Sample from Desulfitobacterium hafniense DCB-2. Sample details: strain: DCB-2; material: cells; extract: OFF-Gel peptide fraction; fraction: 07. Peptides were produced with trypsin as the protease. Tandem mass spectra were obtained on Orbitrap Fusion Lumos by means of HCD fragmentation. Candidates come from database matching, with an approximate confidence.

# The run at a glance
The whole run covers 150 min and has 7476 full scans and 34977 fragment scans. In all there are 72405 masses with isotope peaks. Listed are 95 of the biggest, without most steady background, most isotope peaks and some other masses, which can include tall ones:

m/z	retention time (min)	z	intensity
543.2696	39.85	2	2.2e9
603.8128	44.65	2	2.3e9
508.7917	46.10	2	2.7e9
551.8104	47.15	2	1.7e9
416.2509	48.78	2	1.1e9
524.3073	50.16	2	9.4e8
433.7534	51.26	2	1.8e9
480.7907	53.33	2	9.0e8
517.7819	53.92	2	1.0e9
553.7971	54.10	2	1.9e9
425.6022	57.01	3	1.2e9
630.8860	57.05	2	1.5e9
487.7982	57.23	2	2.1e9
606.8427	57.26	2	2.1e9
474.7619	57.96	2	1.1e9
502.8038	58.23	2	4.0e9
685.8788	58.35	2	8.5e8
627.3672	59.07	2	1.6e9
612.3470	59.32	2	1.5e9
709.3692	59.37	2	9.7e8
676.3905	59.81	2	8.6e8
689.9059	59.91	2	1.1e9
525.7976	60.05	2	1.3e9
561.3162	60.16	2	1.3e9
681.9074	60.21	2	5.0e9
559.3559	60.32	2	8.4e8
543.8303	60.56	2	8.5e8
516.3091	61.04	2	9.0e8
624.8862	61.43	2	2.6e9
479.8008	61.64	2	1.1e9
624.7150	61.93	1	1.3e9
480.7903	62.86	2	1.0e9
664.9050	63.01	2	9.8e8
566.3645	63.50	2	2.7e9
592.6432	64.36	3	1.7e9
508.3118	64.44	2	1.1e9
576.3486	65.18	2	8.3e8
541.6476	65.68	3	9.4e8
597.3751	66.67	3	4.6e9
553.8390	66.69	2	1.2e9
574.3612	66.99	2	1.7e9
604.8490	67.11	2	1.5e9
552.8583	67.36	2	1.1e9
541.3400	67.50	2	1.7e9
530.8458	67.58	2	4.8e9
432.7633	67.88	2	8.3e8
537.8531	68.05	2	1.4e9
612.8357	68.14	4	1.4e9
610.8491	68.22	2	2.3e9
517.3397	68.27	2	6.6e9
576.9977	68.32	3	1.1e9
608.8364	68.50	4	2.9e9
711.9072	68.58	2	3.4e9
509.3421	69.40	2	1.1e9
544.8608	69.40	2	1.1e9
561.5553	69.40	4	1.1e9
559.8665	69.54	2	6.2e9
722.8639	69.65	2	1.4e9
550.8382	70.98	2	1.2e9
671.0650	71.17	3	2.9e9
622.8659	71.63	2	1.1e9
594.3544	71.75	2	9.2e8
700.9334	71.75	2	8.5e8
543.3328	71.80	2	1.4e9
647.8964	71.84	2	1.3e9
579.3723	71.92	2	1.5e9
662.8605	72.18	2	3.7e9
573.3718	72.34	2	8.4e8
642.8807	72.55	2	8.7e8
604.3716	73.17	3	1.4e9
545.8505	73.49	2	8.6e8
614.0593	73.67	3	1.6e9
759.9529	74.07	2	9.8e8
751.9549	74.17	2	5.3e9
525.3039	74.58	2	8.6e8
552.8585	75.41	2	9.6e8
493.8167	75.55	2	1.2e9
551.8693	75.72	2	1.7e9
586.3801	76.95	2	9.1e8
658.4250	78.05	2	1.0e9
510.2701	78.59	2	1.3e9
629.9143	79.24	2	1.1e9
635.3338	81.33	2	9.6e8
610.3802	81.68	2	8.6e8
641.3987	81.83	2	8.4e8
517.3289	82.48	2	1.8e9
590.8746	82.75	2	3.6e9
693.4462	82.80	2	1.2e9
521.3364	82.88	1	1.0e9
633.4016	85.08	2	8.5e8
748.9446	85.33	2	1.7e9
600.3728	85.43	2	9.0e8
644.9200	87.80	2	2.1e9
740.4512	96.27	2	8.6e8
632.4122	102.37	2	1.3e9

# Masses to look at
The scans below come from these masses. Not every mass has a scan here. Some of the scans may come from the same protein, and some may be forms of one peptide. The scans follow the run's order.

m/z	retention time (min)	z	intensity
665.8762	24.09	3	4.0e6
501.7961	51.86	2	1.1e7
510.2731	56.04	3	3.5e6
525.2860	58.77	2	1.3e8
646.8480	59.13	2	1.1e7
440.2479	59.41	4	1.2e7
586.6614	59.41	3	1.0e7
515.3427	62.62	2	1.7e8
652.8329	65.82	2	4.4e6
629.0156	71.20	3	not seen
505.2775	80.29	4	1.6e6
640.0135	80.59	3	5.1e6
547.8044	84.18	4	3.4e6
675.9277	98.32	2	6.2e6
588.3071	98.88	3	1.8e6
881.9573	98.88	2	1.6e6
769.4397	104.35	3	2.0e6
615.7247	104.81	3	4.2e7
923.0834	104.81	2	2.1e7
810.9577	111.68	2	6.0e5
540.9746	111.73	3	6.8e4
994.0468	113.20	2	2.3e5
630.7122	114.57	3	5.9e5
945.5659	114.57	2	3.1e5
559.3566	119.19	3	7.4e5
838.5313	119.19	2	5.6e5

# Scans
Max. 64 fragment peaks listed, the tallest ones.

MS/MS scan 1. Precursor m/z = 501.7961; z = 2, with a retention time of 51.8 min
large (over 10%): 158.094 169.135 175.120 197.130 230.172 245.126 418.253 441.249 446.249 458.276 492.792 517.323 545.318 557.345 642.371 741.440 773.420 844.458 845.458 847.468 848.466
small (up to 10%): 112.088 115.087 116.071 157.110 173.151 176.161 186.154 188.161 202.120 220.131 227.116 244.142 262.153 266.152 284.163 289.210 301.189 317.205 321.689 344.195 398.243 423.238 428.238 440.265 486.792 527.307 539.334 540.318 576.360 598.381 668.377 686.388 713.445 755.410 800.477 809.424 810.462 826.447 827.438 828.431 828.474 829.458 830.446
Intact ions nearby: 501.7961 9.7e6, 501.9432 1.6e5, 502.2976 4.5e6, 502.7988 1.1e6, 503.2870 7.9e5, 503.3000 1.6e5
Top hit: (tmt)-SEVPVSR
Conf.: 0.99
Protein: Stage 0 sporulation protein A homolog (Dhaf_4408, B8FVL1)
Peaks accounted for: 175.120 y1 +R | 262.153 y2 +S | 458.276 y4 +PV | 557.345 y5 +V | 686.388 y6 +E | 317.205 b1 +(tmt)-S | 446.249 b2 +E | 545.318 b3 +V | 642.371 b4 +P | 741.440 b5 +V | 828.474 b6 +S | 157.110 y1-H2O | 158.094 y1-NH3 | 244.142 y2-H2O | 245.126 y2-NH3 | 344.195 y3-NH3 | 440.265 y4-H2O | 441.249 y4-NH3 | 539.334 y5-H2O | 540.318 y5-NH3 | 668.377 y6-H2O | 428.238 b2-H2O | 527.307 b3-H2O | 810.462 b6-H2O | 289.210 a1 | 418.253 a2 | 517.323 a3 | 713.445 a5 | 800.477 a6 | 492.792 precursor-H2O^2 | 169.135 internal VP-CO | 197.130 internal VP | 266.152 internal PVS-H2O | 284.163 internal PVS | 112.088 R-NH3 immonium | 230.172 whole tag

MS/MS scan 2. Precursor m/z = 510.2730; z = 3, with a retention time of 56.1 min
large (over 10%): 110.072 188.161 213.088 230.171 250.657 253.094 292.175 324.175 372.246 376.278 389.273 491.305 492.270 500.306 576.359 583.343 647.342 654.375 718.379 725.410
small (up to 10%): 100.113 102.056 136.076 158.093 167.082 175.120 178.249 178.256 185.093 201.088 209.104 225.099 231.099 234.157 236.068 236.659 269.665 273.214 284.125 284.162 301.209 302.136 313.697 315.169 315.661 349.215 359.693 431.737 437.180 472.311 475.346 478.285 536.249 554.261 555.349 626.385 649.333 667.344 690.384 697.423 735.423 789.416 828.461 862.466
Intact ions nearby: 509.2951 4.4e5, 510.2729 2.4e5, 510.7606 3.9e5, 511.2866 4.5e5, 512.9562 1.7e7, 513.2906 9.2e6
Top hit: DHTTVLHAYDK(tmt)
Conf.: 0.99
Protein: Chromosomal replication initiator protein DnaA (dnaA, B8FXW6)
Peaks accounted for: 376.278 y1 +K(tmt) | 491.305 y2 +D | 654.375 y3 +Y | 725.410 y4 +A | 862.466 y5 +H | 431.737 y5^2 | 253.094 b2 +DH | 554.261 b5 +TTV | 667.344 b6 +L | 437.180 b4-H2O | 536.249 b5-H2O | 649.333 b6-H2O | 225.099 a2 | 110.072 H immonium | 136.076 Y immonium | 230.171 whole tag

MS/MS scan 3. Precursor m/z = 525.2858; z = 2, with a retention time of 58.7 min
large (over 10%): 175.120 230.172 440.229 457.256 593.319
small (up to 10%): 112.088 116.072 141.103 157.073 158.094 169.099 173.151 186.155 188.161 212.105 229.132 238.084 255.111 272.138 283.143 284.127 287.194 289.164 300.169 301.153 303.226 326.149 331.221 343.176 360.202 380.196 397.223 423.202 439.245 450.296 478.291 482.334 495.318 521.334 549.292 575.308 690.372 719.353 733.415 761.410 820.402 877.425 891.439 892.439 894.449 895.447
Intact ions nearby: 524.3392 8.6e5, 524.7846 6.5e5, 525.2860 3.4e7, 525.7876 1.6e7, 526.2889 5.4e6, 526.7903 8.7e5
Top hit: (tmt)-TFDPANR
Conf.: 0.99
Protein: D-lactate dehydrogenase (Cytochrome) (Dhaf_4382, B8FVI5)
Peaks accounted for: 175.120 y1 +R | 289.164 y2 +N | 360.202 y3 +A | 457.256 y4 +P | 229.132 y4^2 | 719.353 y6 +FD | 331.221 b1 +(tmt)-T | 478.291 b2 +F | 593.319 b3 +D | 690.372 b4 +P | 761.410 b5 +A | 158.094 y1-NH3 | 272.138 y2-NH3 | 343.176 y3-NH3 | 439.245 y4-H2O | 440.229 y4-NH3 | 575.308 b3-H2O | 303.226 a1 | 450.296 a2 | 733.415 a5 | 141.103 internal PA-CO | 169.099 internal PA | 283.143 internal PAN | 284.127 internal DPA | 112.088 R-NH3 immonium | 230.172 whole tag

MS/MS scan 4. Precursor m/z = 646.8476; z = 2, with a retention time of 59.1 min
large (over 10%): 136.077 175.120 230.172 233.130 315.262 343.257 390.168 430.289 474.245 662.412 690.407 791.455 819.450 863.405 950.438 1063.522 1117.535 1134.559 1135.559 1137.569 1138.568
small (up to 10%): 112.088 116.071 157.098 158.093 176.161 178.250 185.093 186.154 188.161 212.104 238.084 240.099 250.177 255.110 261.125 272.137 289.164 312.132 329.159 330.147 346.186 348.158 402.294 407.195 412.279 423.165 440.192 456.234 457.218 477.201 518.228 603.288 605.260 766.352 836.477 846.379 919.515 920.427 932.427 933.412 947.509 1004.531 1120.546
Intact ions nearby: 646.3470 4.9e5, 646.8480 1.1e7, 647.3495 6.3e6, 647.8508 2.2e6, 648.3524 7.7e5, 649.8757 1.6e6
Top hit: (tmt)-ISPYEQGNR
Conf.: 0.99
Protein: SsrA-binding protein (smpB, B8FXV6)
Peaks accounted for: 175.120 y1 +R | 289.164 y2 +N | 346.186 y3 +G | 474.245 y4 +Q | 603.288 y5 +E | 766.352 y6 +Y | 863.405 y7 +P | 950.438 y8 +S | 343.257 b1 +(tmt)-I | 430.289 b2 +S | 690.407 b4 +PY | 819.450 b5 +E | 947.509 b6 +Q | 1004.531 b7 +G | 158.093 y1-NH3 | 272.137 y2-NH3 | 329.159 y3-NH3 | 456.234 y4-H2O | 457.218 y4-NH3 | 846.379 y7-NH3 | 932.427 y8-H2O | 933.412 y8-NH3 | 412.279 b2-H2O | 315.262 a1 | 402.294 a2 | 662.412 a4 | 791.455 a5 | 919.515 a6 | 157.098 internal SP-CO | 185.093 internal SP | 233.130 internal PY-CO | 261.125 internal PY | 330.147 internal SPY-H2O | 348.158 internal SPY | 390.168 internal PYE | 477.201 internal SPYE | 518.228 internal PYEQ | 112.088 R-NH3 immonium | 136.077 Y immonium | 230.172 whole tag

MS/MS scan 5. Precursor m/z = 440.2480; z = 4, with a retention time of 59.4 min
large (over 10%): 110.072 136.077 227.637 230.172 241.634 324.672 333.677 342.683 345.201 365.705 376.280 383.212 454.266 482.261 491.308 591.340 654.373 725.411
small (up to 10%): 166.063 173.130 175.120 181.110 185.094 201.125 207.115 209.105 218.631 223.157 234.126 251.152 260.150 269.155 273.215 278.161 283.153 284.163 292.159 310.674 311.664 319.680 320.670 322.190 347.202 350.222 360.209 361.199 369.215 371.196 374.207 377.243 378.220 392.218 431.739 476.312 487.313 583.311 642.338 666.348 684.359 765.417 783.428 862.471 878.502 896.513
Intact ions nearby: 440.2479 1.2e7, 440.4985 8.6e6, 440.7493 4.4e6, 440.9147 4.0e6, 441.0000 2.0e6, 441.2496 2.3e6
Compared with scan 2, the neutral mass is about 229.17 Da heavier. The peaks in common include that scan's y1, y2, y3, y4, y5 and y5^2. Shifted by that mass: scan 2's b2 to 482.261, b5 to 783.428, b6 to 896.513.
Top hit: (tmt)-DHTTVLHAYDK(tmt)
Conf.: 0.99
Protein: Chromosomal replication initiator protein DnaA (dnaA, B8FXW6)
Peaks accounted for: 376.280 y1 +K(tmt) | 491.308 y2 +D | 654.373 y3 +Y | 725.411 y4 +A | 862.471 y5 +H | 431.739 y5^2 | 345.201 b1 +(tmt)-D | 482.261 b2 +H | 241.634 b2^2 | 583.311 b3 +T | 292.159 b3^2 | 684.359 b4 +T | 342.683 b4^2 | 783.428 b5 +V | 392.218 b5^2 | 896.513 b6 +L | 283.153 b3-H2O^2 | 666.348 b4-H2O | 333.677 b4-H2O^2 | 765.417 b5-H2O | 383.212 b5-H2O^2 | 878.502 b6-H2O | 454.266 a2 | 173.130 internal TV-CO | 181.110 internal HA-CO | 201.125 internal TV | 209.105 internal HA | 223.157 internal LH-CO | 251.152 internal LH | 322.190 internal LHA | 350.222 internal VLH | 110.072 H immonium | 136.077 Y immonium | 230.172 whole tag

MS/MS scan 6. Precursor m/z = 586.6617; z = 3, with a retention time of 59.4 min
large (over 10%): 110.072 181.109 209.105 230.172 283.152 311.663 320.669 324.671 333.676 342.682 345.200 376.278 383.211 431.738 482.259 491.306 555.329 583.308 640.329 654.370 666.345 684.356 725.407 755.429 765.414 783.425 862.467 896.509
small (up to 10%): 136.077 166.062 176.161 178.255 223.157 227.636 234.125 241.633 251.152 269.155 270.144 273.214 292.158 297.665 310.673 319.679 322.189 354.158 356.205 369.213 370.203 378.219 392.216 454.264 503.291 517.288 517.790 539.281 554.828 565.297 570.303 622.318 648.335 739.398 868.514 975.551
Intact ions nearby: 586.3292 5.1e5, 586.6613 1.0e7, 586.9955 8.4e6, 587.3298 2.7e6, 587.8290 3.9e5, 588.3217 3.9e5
The same neutral mass as scan 5, in a different charge state and at about the same time. Shared peaks include scan 5's b5^2, b6, y1, y2, y3, y4, y5 and y5^2.
Top hit: (tmt)-DHTTVLHAYDK(tmt)
Conf.: 0.99
Protein: Chromosomal replication initiator protein DnaA (dnaA, B8FXW6)
Peaks accounted for: 376.278 y1 +K(tmt) | 491.306 y2 +D | 654.370 y3 +Y | 725.407 y4 +A | 862.467 y5 +H | 431.738 y5^2 | 975.551 y6 +L | 345.200 b1 +(tmt)-D | 482.259 b2 +H | 241.633 b2^2 | 583.308 b3 +T | 292.158 b3^2 | 684.356 b4 +T | 342.682 b4^2 | 783.425 b5 +V | 392.216 b5^2 | 896.509 b6 +L | 517.288 b7^2 +H | 565.297 b3-H2O | 283.152 b3-H2O^2 | 666.345 b4-H2O | 333.676 b4-H2O^2 | 765.414 b5-H2O | 383.211 b5-H2O^2 | 454.264 a2 | 755.429 a5 | 868.514 a6 | 181.109 internal HA-CO | 209.105 internal HA | 223.157 internal LH-CO | 251.152 internal LH | 322.189 internal LHA | 110.072 H immonium | 136.077 Y immonium | 230.172 whole tag | 517.790 b7^2 isotope

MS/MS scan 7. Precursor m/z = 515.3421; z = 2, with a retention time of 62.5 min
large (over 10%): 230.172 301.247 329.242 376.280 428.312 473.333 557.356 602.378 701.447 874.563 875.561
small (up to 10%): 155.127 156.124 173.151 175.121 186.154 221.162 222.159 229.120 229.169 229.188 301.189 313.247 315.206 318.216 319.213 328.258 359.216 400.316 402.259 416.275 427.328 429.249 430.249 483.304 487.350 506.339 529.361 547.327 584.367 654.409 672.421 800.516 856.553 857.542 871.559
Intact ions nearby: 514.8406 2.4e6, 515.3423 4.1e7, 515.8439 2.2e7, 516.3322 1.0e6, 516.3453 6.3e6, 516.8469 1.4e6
Top hit: (tmt)-VVTGIRR
Conf.: 0.40
Competing matches: something unlisted, probability 0.60
Protein: ATPase (Dhaf_4450, B8FVQ3), if the peptide is right
Peaks accounted for: 175.121 y1 +R | 602.378 y5 | 701.447 y6 +V | 329.242 b1 +(tmt)-V | 428.312 b2 +V | 529.361 b3 +T | 584.367 y5-H2O | 301.247 a1 | 400.316 a2 | 506.339 precursor-H2O^2 | 230.172 whole tag

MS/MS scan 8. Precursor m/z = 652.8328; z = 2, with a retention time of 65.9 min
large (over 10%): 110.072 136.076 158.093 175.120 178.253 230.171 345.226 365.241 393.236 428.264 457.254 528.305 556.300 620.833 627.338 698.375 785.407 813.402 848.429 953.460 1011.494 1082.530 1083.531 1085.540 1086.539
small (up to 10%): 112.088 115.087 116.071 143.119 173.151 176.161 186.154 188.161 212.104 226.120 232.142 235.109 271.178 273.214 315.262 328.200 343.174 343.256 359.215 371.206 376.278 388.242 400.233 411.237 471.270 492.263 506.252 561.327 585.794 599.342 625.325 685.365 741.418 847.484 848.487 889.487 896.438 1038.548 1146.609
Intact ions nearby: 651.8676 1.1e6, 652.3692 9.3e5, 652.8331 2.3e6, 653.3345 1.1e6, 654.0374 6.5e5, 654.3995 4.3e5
Top hit: (tmt)-YYAADM(ox)GLR
Conf.: 0.99
Protein: ATPase (Dhaf_4450, B8FVQ3)
Peaks accounted for: 175.120 y1 +R | 345.226 y3 +GL | 492.263 y4 +M(ox) | 393.236 b1 +(tmt)-Y | 556.300 b2 +Y | 627.338 b3 +A | 698.375 b4 +A | 813.402 b5 +D | 158.093 y1-NH3 | 271.178 y2-NH3 | 328.200 y3-NH3 | 428.264 y4-CH4SO | 685.365 y7-CH4SO | 848.429 y8-CH4SO | 896.438 b6-CH4SO | 953.460 b7-CH4SO | 365.241 a1 | 528.305 a2 | 599.342 a3 | 785.407 a5 | 620.833 precursor-CH4SO^2 | 112.088 R-NH3 immonium | 136.076 Y immonium | 230.171 whole tag

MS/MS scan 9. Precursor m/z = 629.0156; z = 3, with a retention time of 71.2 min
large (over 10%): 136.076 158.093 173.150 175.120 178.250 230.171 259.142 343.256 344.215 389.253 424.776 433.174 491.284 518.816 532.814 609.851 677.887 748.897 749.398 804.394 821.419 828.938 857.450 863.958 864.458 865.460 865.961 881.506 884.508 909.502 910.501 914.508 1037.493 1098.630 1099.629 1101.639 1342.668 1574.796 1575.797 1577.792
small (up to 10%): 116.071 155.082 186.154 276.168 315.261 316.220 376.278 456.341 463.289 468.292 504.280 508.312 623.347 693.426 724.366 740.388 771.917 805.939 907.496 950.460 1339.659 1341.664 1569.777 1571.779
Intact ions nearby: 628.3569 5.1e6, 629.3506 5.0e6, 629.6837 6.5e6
Top hit: (tmt)-NFK(tmt)SEPGYDLTR
Conf.: 0.99
Protein: D-lactate dehydrogenase (Cytochrome) (Dhaf_4382, B8FVI5)
Peaks accounted for: 175.120 y1 +R | 276.168 y2 +T | 389.253 y3 +L | 504.280 y4 +D | 724.366 y6 +GY | 821.419 y7 +P | 950.460 y8 +E | 1037.493 y9 +S | 344.215 b1 +(tmt)-N | 491.284 b2 +F | 424.776 b3^2 +K(tmt) | 468.292 b4^2 +S | 532.814 b5^2 +E | 609.851 b7^2 +PG | 748.897 b9^2 +YD | 158.093 y1-NH3 | 259.142 y2-NH3 | 804.394 y7-NH3 | 740.388 b9-NH3^2 | 316.220 a1 | 463.289 a2 | 155.082 internal PG | 433.174 internal PGYD | 136.076 Y immonium | 230.171 whole tag | 749.398 b9^2 isotope

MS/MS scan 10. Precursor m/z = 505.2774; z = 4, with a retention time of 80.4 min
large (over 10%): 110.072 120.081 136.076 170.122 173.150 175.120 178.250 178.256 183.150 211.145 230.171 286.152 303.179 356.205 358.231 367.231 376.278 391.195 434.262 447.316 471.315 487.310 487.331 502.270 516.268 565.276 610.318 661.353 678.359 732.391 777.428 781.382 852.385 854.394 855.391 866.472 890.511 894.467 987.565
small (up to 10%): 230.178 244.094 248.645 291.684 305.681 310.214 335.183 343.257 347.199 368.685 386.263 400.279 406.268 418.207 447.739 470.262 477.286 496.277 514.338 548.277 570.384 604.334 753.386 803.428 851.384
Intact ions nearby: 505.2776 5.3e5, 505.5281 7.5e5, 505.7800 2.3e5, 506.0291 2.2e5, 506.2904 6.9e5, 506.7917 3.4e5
Top hit: (tmt)-HAGDGNLHPLVLFDQR
Conf.: 0.99
Protein: D-lactate dehydrogenase (Cytochrome) (Dhaf_4382, B8FVI5)
Peaks accounted for: 175.120 y1 +R | 303.179 y2 +Q | 418.207 y3 +D | 565.276 y4 +F | 678.359 y5 +L | 777.428 y6 +V | 890.511 y7 +L | 987.565 y8 +P | 470.262 y12^3 | 367.231 b1 +(tmt)-H | 610.318 b4 +AGD | 781.382 b6 +GN | 391.195 b6^2 | 894.467 b7 +L | 447.739 b7^2 | 516.268 b8^2 +H | 286.152 y2-NH3 | 753.386 a6 | 866.472 a7 | 183.150 internal PL-CO | 211.145 internal PL | 244.094 internal DQ | 310.214 internal PLV | 110.072 H immonium | 120.081 F immonium | 230.171 whole tag

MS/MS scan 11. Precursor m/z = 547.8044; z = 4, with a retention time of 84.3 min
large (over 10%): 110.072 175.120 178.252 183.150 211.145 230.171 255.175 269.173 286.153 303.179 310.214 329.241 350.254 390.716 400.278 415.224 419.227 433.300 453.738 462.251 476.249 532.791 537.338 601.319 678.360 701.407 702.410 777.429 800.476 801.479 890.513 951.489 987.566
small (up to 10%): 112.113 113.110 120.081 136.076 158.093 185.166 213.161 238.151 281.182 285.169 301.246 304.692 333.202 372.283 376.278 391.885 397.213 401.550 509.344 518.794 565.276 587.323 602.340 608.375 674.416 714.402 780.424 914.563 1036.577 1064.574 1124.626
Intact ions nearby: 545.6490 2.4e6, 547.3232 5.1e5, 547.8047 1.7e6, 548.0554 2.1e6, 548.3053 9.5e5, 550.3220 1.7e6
Relative to scan 10, the neutral mass is about 170.11 Da heavier. Shared peaks include that scan's y1, y2, y4, y5, y6, y7 and y8. Shifted by that mass, divided by the ion's charge: scan 10's b1 to 537.338 (b3 here), b4 to 780.424 (b6 here), b6 to 951.489 (b8 here), b6^2 to 476.249 (b8^2 here), b7 to 1064.574 (b9 here).
Top hit: (tmt)-VAHAGDGNLHPLVLFDQR
Conf.: 0.99
Protein: D-lactate dehydrogenase (Cytochrome) (Dhaf_4382, B8FVI5)
Peaks accounted for: 175.120 y1 +R | 303.179 y2 +Q | 565.276 y4 +FD | 678.360 y5 +L | 777.429 y6 +V | 890.513 y7 +L | 987.566 y8 +P | 1124.626 y9 +H | 329.241 b1 +(tmt)-V | 400.278 b2 +A | 537.338 b3 +H | 269.173 b3^2 | 608.375 b4 +A | 304.692 b4^2 | 333.202 b5^2 +G | 780.424 b6 +D | 390.716 b6^2 | 419.227 b7^2 +G | 951.489 b8 +N | 476.249 b8^2 | 1064.574 b9 +L | 532.791 b9^2 | 601.319 b10^2 +H | 158.093 y1-NH3 | 285.169 y2-H2O | 286.153 y2-NH3 | 301.246 a1 | 372.283 a2 | 509.344 a3 | 1036.577 a9 | 183.150 internal PL-CO | 185.166 internal LV-CO | 211.145 internal PL | 213.161 internal LV | 310.214 internal PLV | 462.251 internal NLHP | 110.072 H immonium | 120.081 F immonium | 230.171 whole tag

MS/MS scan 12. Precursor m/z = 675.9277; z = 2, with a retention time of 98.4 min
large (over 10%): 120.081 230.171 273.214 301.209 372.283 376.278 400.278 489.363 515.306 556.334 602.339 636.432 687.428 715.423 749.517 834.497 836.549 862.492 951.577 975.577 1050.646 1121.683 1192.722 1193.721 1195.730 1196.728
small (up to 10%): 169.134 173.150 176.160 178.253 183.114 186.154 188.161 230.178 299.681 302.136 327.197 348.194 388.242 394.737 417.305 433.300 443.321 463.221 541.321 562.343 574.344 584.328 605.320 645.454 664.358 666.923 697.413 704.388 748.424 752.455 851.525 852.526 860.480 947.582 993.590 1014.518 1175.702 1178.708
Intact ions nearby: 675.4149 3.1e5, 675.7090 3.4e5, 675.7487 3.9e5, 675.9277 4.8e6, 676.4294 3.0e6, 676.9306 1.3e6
Top hit: (tmt)-AVDSLFIK(tmt)
Conf.: 0.99
Protein: ATPase (Dhaf_4450, B8FVQ3)
Peaks accounted for: 376.278 y1 +K(tmt) | 489.363 y2 +I | 636.432 y3 +F | 749.517 y4 +L | 836.549 y5 +S | 951.577 y6 +D | 1050.646 y7 +V | 301.209 b1 +(tmt)-A | 400.278 b2 +V | 515.306 b3 +D | 602.339 b4 +S | 715.423 b5 +L | 862.492 b6 +F | 975.577 b7 +I | 584.328 b4-H2O | 697.413 b5-H2O | 273.214 a1 | 372.283 a2 | 574.344 a4 | 687.428 a5 | 834.497 a6 | 947.582 a7 | 666.923 precursor-H2O^2 | 302.136 internal VDS | 348.194 internal SLF | 463.221 internal DSLF | 120.081 F immonium | 230.171 whole tag

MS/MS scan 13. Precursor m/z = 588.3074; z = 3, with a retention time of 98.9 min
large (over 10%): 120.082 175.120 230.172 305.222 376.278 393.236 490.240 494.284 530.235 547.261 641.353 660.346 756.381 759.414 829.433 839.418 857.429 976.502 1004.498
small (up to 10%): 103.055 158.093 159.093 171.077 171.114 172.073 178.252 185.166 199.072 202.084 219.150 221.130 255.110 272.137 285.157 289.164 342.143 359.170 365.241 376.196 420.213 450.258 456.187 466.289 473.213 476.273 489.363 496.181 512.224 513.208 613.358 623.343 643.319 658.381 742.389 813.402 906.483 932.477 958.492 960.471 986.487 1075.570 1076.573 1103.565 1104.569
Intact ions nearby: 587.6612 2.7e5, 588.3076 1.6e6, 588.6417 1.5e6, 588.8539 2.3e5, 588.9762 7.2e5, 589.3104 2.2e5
Top hit: (tmt)-YTFDTFVIGNSNR
Conf.: 0.99
Protein: Chromosomal replication initiator protein DnaA (dnaA, B8FXW6)
Peaks accounted for: 175.120 y1 +R | 289.164 y2 +N | 376.196 y3 +S | 490.240 y4 +N | 547.261 y5 +G | 660.346 y6 +I | 759.414 y7 +V | 906.483 y8 +F | 393.236 b1 +(tmt)-Y | 494.284 b2 +T | 641.353 b3 +F | 756.381 b4 +D | 857.429 b5 +T | 1004.498 b6 +F | 1103.565 b7 +V | 158.093 y1-NH3 | 272.137 y2-NH3 | 359.170 y3-NH3 | 473.213 y4-NH3 | 530.235 y5-NH3 | 643.319 y6-NH3 | 742.389 y7-NH3 | 476.273 b2-H2O | 623.343 b3-H2O | 839.418 b5-H2O | 986.487 b6-H2O | 365.241 a1 | 466.289 a2 | 613.358 a3 | 829.433 a5 | 976.502 a6 | 1075.570 a7 | 171.114 internal IG | 172.073 internal GN | 202.084 internal NS | 285.157 internal IGN | 120.082 F immonium | 230.172 whole tag | 1076.573 a7 isotope | 1104.569 b7 isotope

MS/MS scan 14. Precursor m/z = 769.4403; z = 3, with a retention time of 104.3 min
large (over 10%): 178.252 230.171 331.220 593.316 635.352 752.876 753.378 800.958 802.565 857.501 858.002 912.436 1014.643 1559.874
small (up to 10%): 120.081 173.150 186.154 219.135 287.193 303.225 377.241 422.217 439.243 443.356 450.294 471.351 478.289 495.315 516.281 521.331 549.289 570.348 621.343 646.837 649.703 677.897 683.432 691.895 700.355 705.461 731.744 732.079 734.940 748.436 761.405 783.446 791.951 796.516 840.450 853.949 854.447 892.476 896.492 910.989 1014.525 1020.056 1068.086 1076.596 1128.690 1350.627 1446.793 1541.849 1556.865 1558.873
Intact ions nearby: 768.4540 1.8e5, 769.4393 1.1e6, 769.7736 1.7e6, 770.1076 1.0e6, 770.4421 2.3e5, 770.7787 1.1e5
Compared with scan 3, the neutral mass is about 1256.74 Da heavier. Shared peaks include that scan's b1, b2, b3 and b5. Shifted by that mass, divided by the ion's charge: that scan's y4^2 to 857.501 (y13^2 here).
Top hit: (tmt)-TFDPANRFNPDK(tmt)IISI
Conf.: 0.99
Protein: D-lactate dehydrogenase (Cytochrome) (Dhaf_4382, B8FVI5)
Peaks accounted for: 219.135 y2 +SI | 802.565 y5 +K(tmt)II | 1014.643 y7 +PD | 1128.690 y8 +N | 857.501 y13^2 | 331.220 b1 +(tmt)-T | 478.289 b2 +F | 593.316 b3 +D | 761.405 b5 +PA | 516.281 b7^2 +NR | 646.837 b9^2 +FN | 752.876 b11^2 +PD | 1014.525 b7-NH3 | 303.225 a1 | 450.294 a2 | 439.243 internal PANR | 570.348 internal PDK(tmt) | 683.432 internal PDK(tmt)I | 700.355 internal PANRFN | 796.516 internal PDK(tmt)II | 120.081 F immonium | 230.171 whole tag | 753.378 b11^2 isotope | 858.002 y13^2 isotope

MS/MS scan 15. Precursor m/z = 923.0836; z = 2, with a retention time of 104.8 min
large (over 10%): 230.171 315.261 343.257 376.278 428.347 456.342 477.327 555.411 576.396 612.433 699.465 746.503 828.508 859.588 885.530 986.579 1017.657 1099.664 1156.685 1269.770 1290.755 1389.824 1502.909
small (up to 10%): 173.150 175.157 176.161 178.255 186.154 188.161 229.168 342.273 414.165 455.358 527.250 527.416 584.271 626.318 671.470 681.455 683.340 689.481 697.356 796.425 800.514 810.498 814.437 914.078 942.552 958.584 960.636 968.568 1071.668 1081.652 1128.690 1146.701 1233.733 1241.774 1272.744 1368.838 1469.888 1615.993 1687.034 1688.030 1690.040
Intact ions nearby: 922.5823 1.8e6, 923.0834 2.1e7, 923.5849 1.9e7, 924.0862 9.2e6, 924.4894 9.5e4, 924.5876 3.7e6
Top hit: (tmt)-IIVGSEGTLGLVTK(tmt)
Conf.: 0.99
Protein: D-lactate dehydrogenase (Cytochrome) (Dhaf_4382, B8FVI5)
Peaks accounted for: 376.278 y1 +K(tmt) | 477.327 y2 +T | 576.396 y3 +V | 689.481 y4 +L | 746.503 y5 +G | 859.588 y6 +L | 960.636 y7 +T | 1017.657 y8 +G | 1146.701 y9 +E | 1233.733 y10 +S | 1290.755 y11 +G | 1389.824 y12 +V | 1502.909 y13 +I | 343.257 b1 +(tmt)-I | 456.342 b2 +I | 555.411 b3 +V | 612.433 b4 +G | 699.465 b5 +S | 828.508 b6 +E | 885.530 b7 +G | 986.579 b8 +T | 1099.664 b9 +L | 1156.685 b10 +G | 1269.770 b11 +L | 1368.838 b12 +V | 1469.888 b13 +T | 671.470 y4-H2O | 1128.690 y9-H2O | 1272.744 y11-H2O | 681.455 b5-H2O | 810.498 b6-H2O | 968.568 b8-H2O | 1081.652 b9-H2O | 315.261 a1 | 428.347 a2 | 527.416 a3 | 800.514 a6 | 958.584 a8 | 1071.668 a9 | 1241.774 a11 | 914.078 precursor-H2O^2 | 230.171 whole tag

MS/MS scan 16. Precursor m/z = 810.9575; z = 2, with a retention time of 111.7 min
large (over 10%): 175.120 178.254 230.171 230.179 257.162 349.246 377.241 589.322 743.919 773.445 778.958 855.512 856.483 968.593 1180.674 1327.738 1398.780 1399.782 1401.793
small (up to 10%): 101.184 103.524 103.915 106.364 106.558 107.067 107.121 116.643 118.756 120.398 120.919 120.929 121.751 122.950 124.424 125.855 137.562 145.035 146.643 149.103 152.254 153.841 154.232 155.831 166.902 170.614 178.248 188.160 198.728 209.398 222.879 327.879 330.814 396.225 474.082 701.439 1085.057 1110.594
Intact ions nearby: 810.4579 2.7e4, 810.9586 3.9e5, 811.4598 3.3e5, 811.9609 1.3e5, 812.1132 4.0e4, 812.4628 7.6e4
Top hit: (tmt)-FPDLAM(ox)LQSVVR
Conf.: 0.90
Protein: ATPase (Dhaf_4450, B8FVQ3)
Peaks accounted for: 175.120 y1 +R | 701.439 y6 | 377.241 b1 +(tmt)-F | 589.322 b3 +PD | 773.445 b5 +LA | 257.162 y2-NH3 | 855.512 y8-CH4SO | 968.593 y9-CH4SO | 1180.674 y11-CH4SO | 856.483 b6-CH4SO | 349.246 a1 | 778.958 precursor-CH4SO^2 | 230.171 whole tag

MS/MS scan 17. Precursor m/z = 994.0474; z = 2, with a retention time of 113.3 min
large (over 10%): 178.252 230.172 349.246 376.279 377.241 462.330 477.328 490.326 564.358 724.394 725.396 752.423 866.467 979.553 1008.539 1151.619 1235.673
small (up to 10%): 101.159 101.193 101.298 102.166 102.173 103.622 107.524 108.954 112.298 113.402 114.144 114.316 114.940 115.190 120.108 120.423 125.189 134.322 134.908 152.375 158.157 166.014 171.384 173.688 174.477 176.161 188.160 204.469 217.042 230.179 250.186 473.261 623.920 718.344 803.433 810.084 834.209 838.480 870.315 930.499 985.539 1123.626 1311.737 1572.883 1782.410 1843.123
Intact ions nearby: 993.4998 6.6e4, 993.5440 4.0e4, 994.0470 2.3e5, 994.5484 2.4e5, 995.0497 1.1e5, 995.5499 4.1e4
Top hit: (tmt)-FLFDNIGNLC(cam)STK(tmt)
Conf.: 0.99
Protein: ATPase (Dhaf_4450, B8FVQ3)
Peaks accounted for: 376.279 y1 +K(tmt) | 477.328 y2 +T | 564.358 y3 +S | 724.394 y4 +C(cam) | 1008.539 y7 +GNL | 1235.673 y9 +NI | 377.241 b1 +(tmt)-F | 490.326 b2 +L | 752.423 b4 +FD | 866.467 b5 +N | 979.553 b6 +I | 349.246 a1 | 462.330 a2 | 985.539 precursor-NH3^2 | 230.172 whole tag

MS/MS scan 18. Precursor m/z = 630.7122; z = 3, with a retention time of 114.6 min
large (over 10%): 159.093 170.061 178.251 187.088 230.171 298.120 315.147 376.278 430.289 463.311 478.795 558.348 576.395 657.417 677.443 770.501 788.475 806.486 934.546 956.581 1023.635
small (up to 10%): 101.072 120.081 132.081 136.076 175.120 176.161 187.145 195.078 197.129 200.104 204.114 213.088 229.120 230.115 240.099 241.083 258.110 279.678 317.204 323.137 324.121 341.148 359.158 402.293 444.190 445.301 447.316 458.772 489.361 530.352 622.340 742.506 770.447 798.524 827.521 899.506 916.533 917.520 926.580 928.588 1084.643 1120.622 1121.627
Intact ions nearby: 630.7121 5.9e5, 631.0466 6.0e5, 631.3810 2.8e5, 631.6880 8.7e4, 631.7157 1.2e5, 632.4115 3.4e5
Top hit: (tmt)-SLQVLWQETLSK(tmt)
Conf.: 0.99
Protein: Chromosomal replication initiator protein DnaA (dnaA, B8FXW6)
Peaks accounted for: 376.278 y1 +K(tmt) | 463.311 y2 +S | 576.395 y3 +L | 677.443 y4 +T | 806.486 y5 +E | 934.546 y6 +Q | 1120.622 y7 +W | 317.204 b1 +(tmt)-S | 430.289 b2 +L | 558.348 b3 +Q | 657.417 b4 +V | 770.501 b5 +L | 956.581 b6 +W | 1084.643 b7 +Q | 445.301 y2-H2O | 788.475 y5-H2O | 916.533 y6-H2O | 917.520 y6-NH3 | 458.772 y6-H2O^2 | 402.293 a2 | 530.352 a3 | 742.506 a5 | 928.588 a6 | 230.115 internal QE-CO | 240.099 internal QE-H2O | 258.110 internal QE | 315.147 internal WQ | 341.148 internal QET-H2O | 359.158 internal QET | 444.190 internal WQE | 101.072 Q immonium | 159.093 W immonium | 230.171 whole tag | 1121.627 y7 isotope

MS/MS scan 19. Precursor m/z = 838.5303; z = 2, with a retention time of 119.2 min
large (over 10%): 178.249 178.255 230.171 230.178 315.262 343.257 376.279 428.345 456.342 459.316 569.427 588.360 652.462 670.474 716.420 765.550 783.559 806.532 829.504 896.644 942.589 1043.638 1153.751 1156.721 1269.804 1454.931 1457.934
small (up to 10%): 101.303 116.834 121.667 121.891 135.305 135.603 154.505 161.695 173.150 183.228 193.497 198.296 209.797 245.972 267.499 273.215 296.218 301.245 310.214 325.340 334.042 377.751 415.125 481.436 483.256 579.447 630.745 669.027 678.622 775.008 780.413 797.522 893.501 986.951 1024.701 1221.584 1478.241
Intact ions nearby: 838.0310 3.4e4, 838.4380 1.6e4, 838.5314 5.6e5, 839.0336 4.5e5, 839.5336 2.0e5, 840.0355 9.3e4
Top hit: (tmt)-LILTLIQEM(ox)K(tmt)
Conf.: 0.99
Protein: Acetyl-CoA acetyltransferase (Dhaf_3545, B8FQA2)
Peaks accounted for: 376.279 y1 +K(tmt) | 780.413 y4 +QEM(ox) | 893.501 y5 +I | 343.257 b1 +(tmt)-L | 456.342 b2 +I | 569.427 b3 +L | 670.474 b4 +T | 783.559 b5 +L | 896.644 b6 +I | 1024.701 b7 +Q | 1153.751 b8 +E | 459.316 y2-CH4SO | 588.360 y3-CH4SO | 716.420 y4-CH4SO | 829.504 y5-CH4SO | 942.589 y6-CH4SO | 1043.638 y7-CH4SO | 1156.721 y8-CH4SO | 1269.804 y9-CH4SO | 652.462 b4-H2O | 765.550 b5-H2O | 315.262 a1 | 428.345 a2 | 806.532 precursor-CH4SO^2 | 230.171 whole tag

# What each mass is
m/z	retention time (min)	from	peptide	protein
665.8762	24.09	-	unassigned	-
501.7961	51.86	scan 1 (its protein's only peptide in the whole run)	(tmt)-SEVPVSR	Stage 0 sporulation protein A homolog (B8FVL1) (rests on one peptide)
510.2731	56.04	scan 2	DHTTVLHAYDK(tmt)	dnaA
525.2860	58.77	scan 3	(tmt)-TFDPANR	D-lactate dehydrogenase (Cytochrome) (B8FVI5)
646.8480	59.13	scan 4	(tmt)-ISPYEQGNR	smpB
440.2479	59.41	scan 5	(tmt)-DHTTVLHAYDK(tmt)	dnaA
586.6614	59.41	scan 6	(tmt)-DHTTVLHAYDK(tmt)	dnaA
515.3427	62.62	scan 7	(tmt)-VVTGIRR (only a guess)	ATPase (B8FVQ3), if the peptide is right
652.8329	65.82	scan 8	(tmt)-YYAADM(ox)GLR	ATPase (B8FVQ3)
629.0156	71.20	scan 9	(tmt)-NFK(tmt)SEPGYDLTR	D-lactate dehydrogenase (Cytochrome) (B8FVI5)
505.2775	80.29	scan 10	(tmt)-HAGDGNLHPLVLFDQR	D-lactate dehydrogenase (Cytochrome) (B8FVI5)
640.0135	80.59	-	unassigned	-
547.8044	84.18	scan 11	(tmt)-VAHAGDGNLHPLVLFDQR	D-lactate dehydrogenase (Cytochrome) (B8FVI5)
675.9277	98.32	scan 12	(tmt)-AVDSLFIK(tmt)	ATPase (B8FVQ3)
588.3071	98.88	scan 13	(tmt)-YTFDTFVIGNSNR	dnaA
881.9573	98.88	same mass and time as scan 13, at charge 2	(tmt)-YTFDTFVIGNSNR	dnaA
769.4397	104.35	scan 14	(tmt)-TFDPANRFNPDK(tmt)IISI	D-lactate dehydrogenase (Cytochrome) (B8FVI5)
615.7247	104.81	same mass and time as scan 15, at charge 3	(tmt)-IIVGSEGTLGLVTK(tmt)	D-lactate dehydrogenase (Cytochrome) (B8FVI5)
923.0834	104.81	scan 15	(tmt)-IIVGSEGTLGLVTK(tmt)	D-lactate dehydrogenase (Cytochrome) (B8FVI5)
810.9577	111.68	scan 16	(tmt)-FPDLAM(ox)LQSVVR	ATPase (B8FVQ3)
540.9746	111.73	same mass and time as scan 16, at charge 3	(tmt)-FPDLAM(ox)LQSVVR	ATPase (B8FVQ3)
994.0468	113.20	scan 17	(tmt)-FLFDNIGNLC(cam)STK(tmt)	ATPase (B8FVQ3)
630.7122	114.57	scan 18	(tmt)-SLQVLWQETLSK(tmt)	dnaA
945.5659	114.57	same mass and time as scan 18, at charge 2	(tmt)-SLQVLWQETLSK(tmt)	dnaA
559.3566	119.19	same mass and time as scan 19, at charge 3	(tmt)-LILTLIQEM(ox)K(tmt)	Acetyl-CoA acetyltransferase (B8FQA2)
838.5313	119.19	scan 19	(tmt)-LILTLIQEM(ox)K(tmt)	Acetyl-CoA acetyltransferase (B8FQA2)

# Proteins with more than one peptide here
- Scans 2, 5, 6, 13 and 18: 3 peptides of Chromosomal replication initiator protein DnaA (dnaA, B8FXW6). These scans cover residues 5-16, 116-128 and 414-424 of its 449 residues.
- Scans 3, 9, 10, 11, 14 and 15: 6 peptides of D-lactate dehydrogenase (Cytochrome) (Dhaf_4382, B8FVI5). These scans cover residues 182-207, 369-386 and 444-459 of its 459 residues.
- Scans 8, 12, 16 and 17: 4 peptides of ATPase (Dhaf_4450, B8FVQ3). These scans cover residues 101-108, 205-229 and 280-288 of its 398 residues. Scan 7 may belong here too.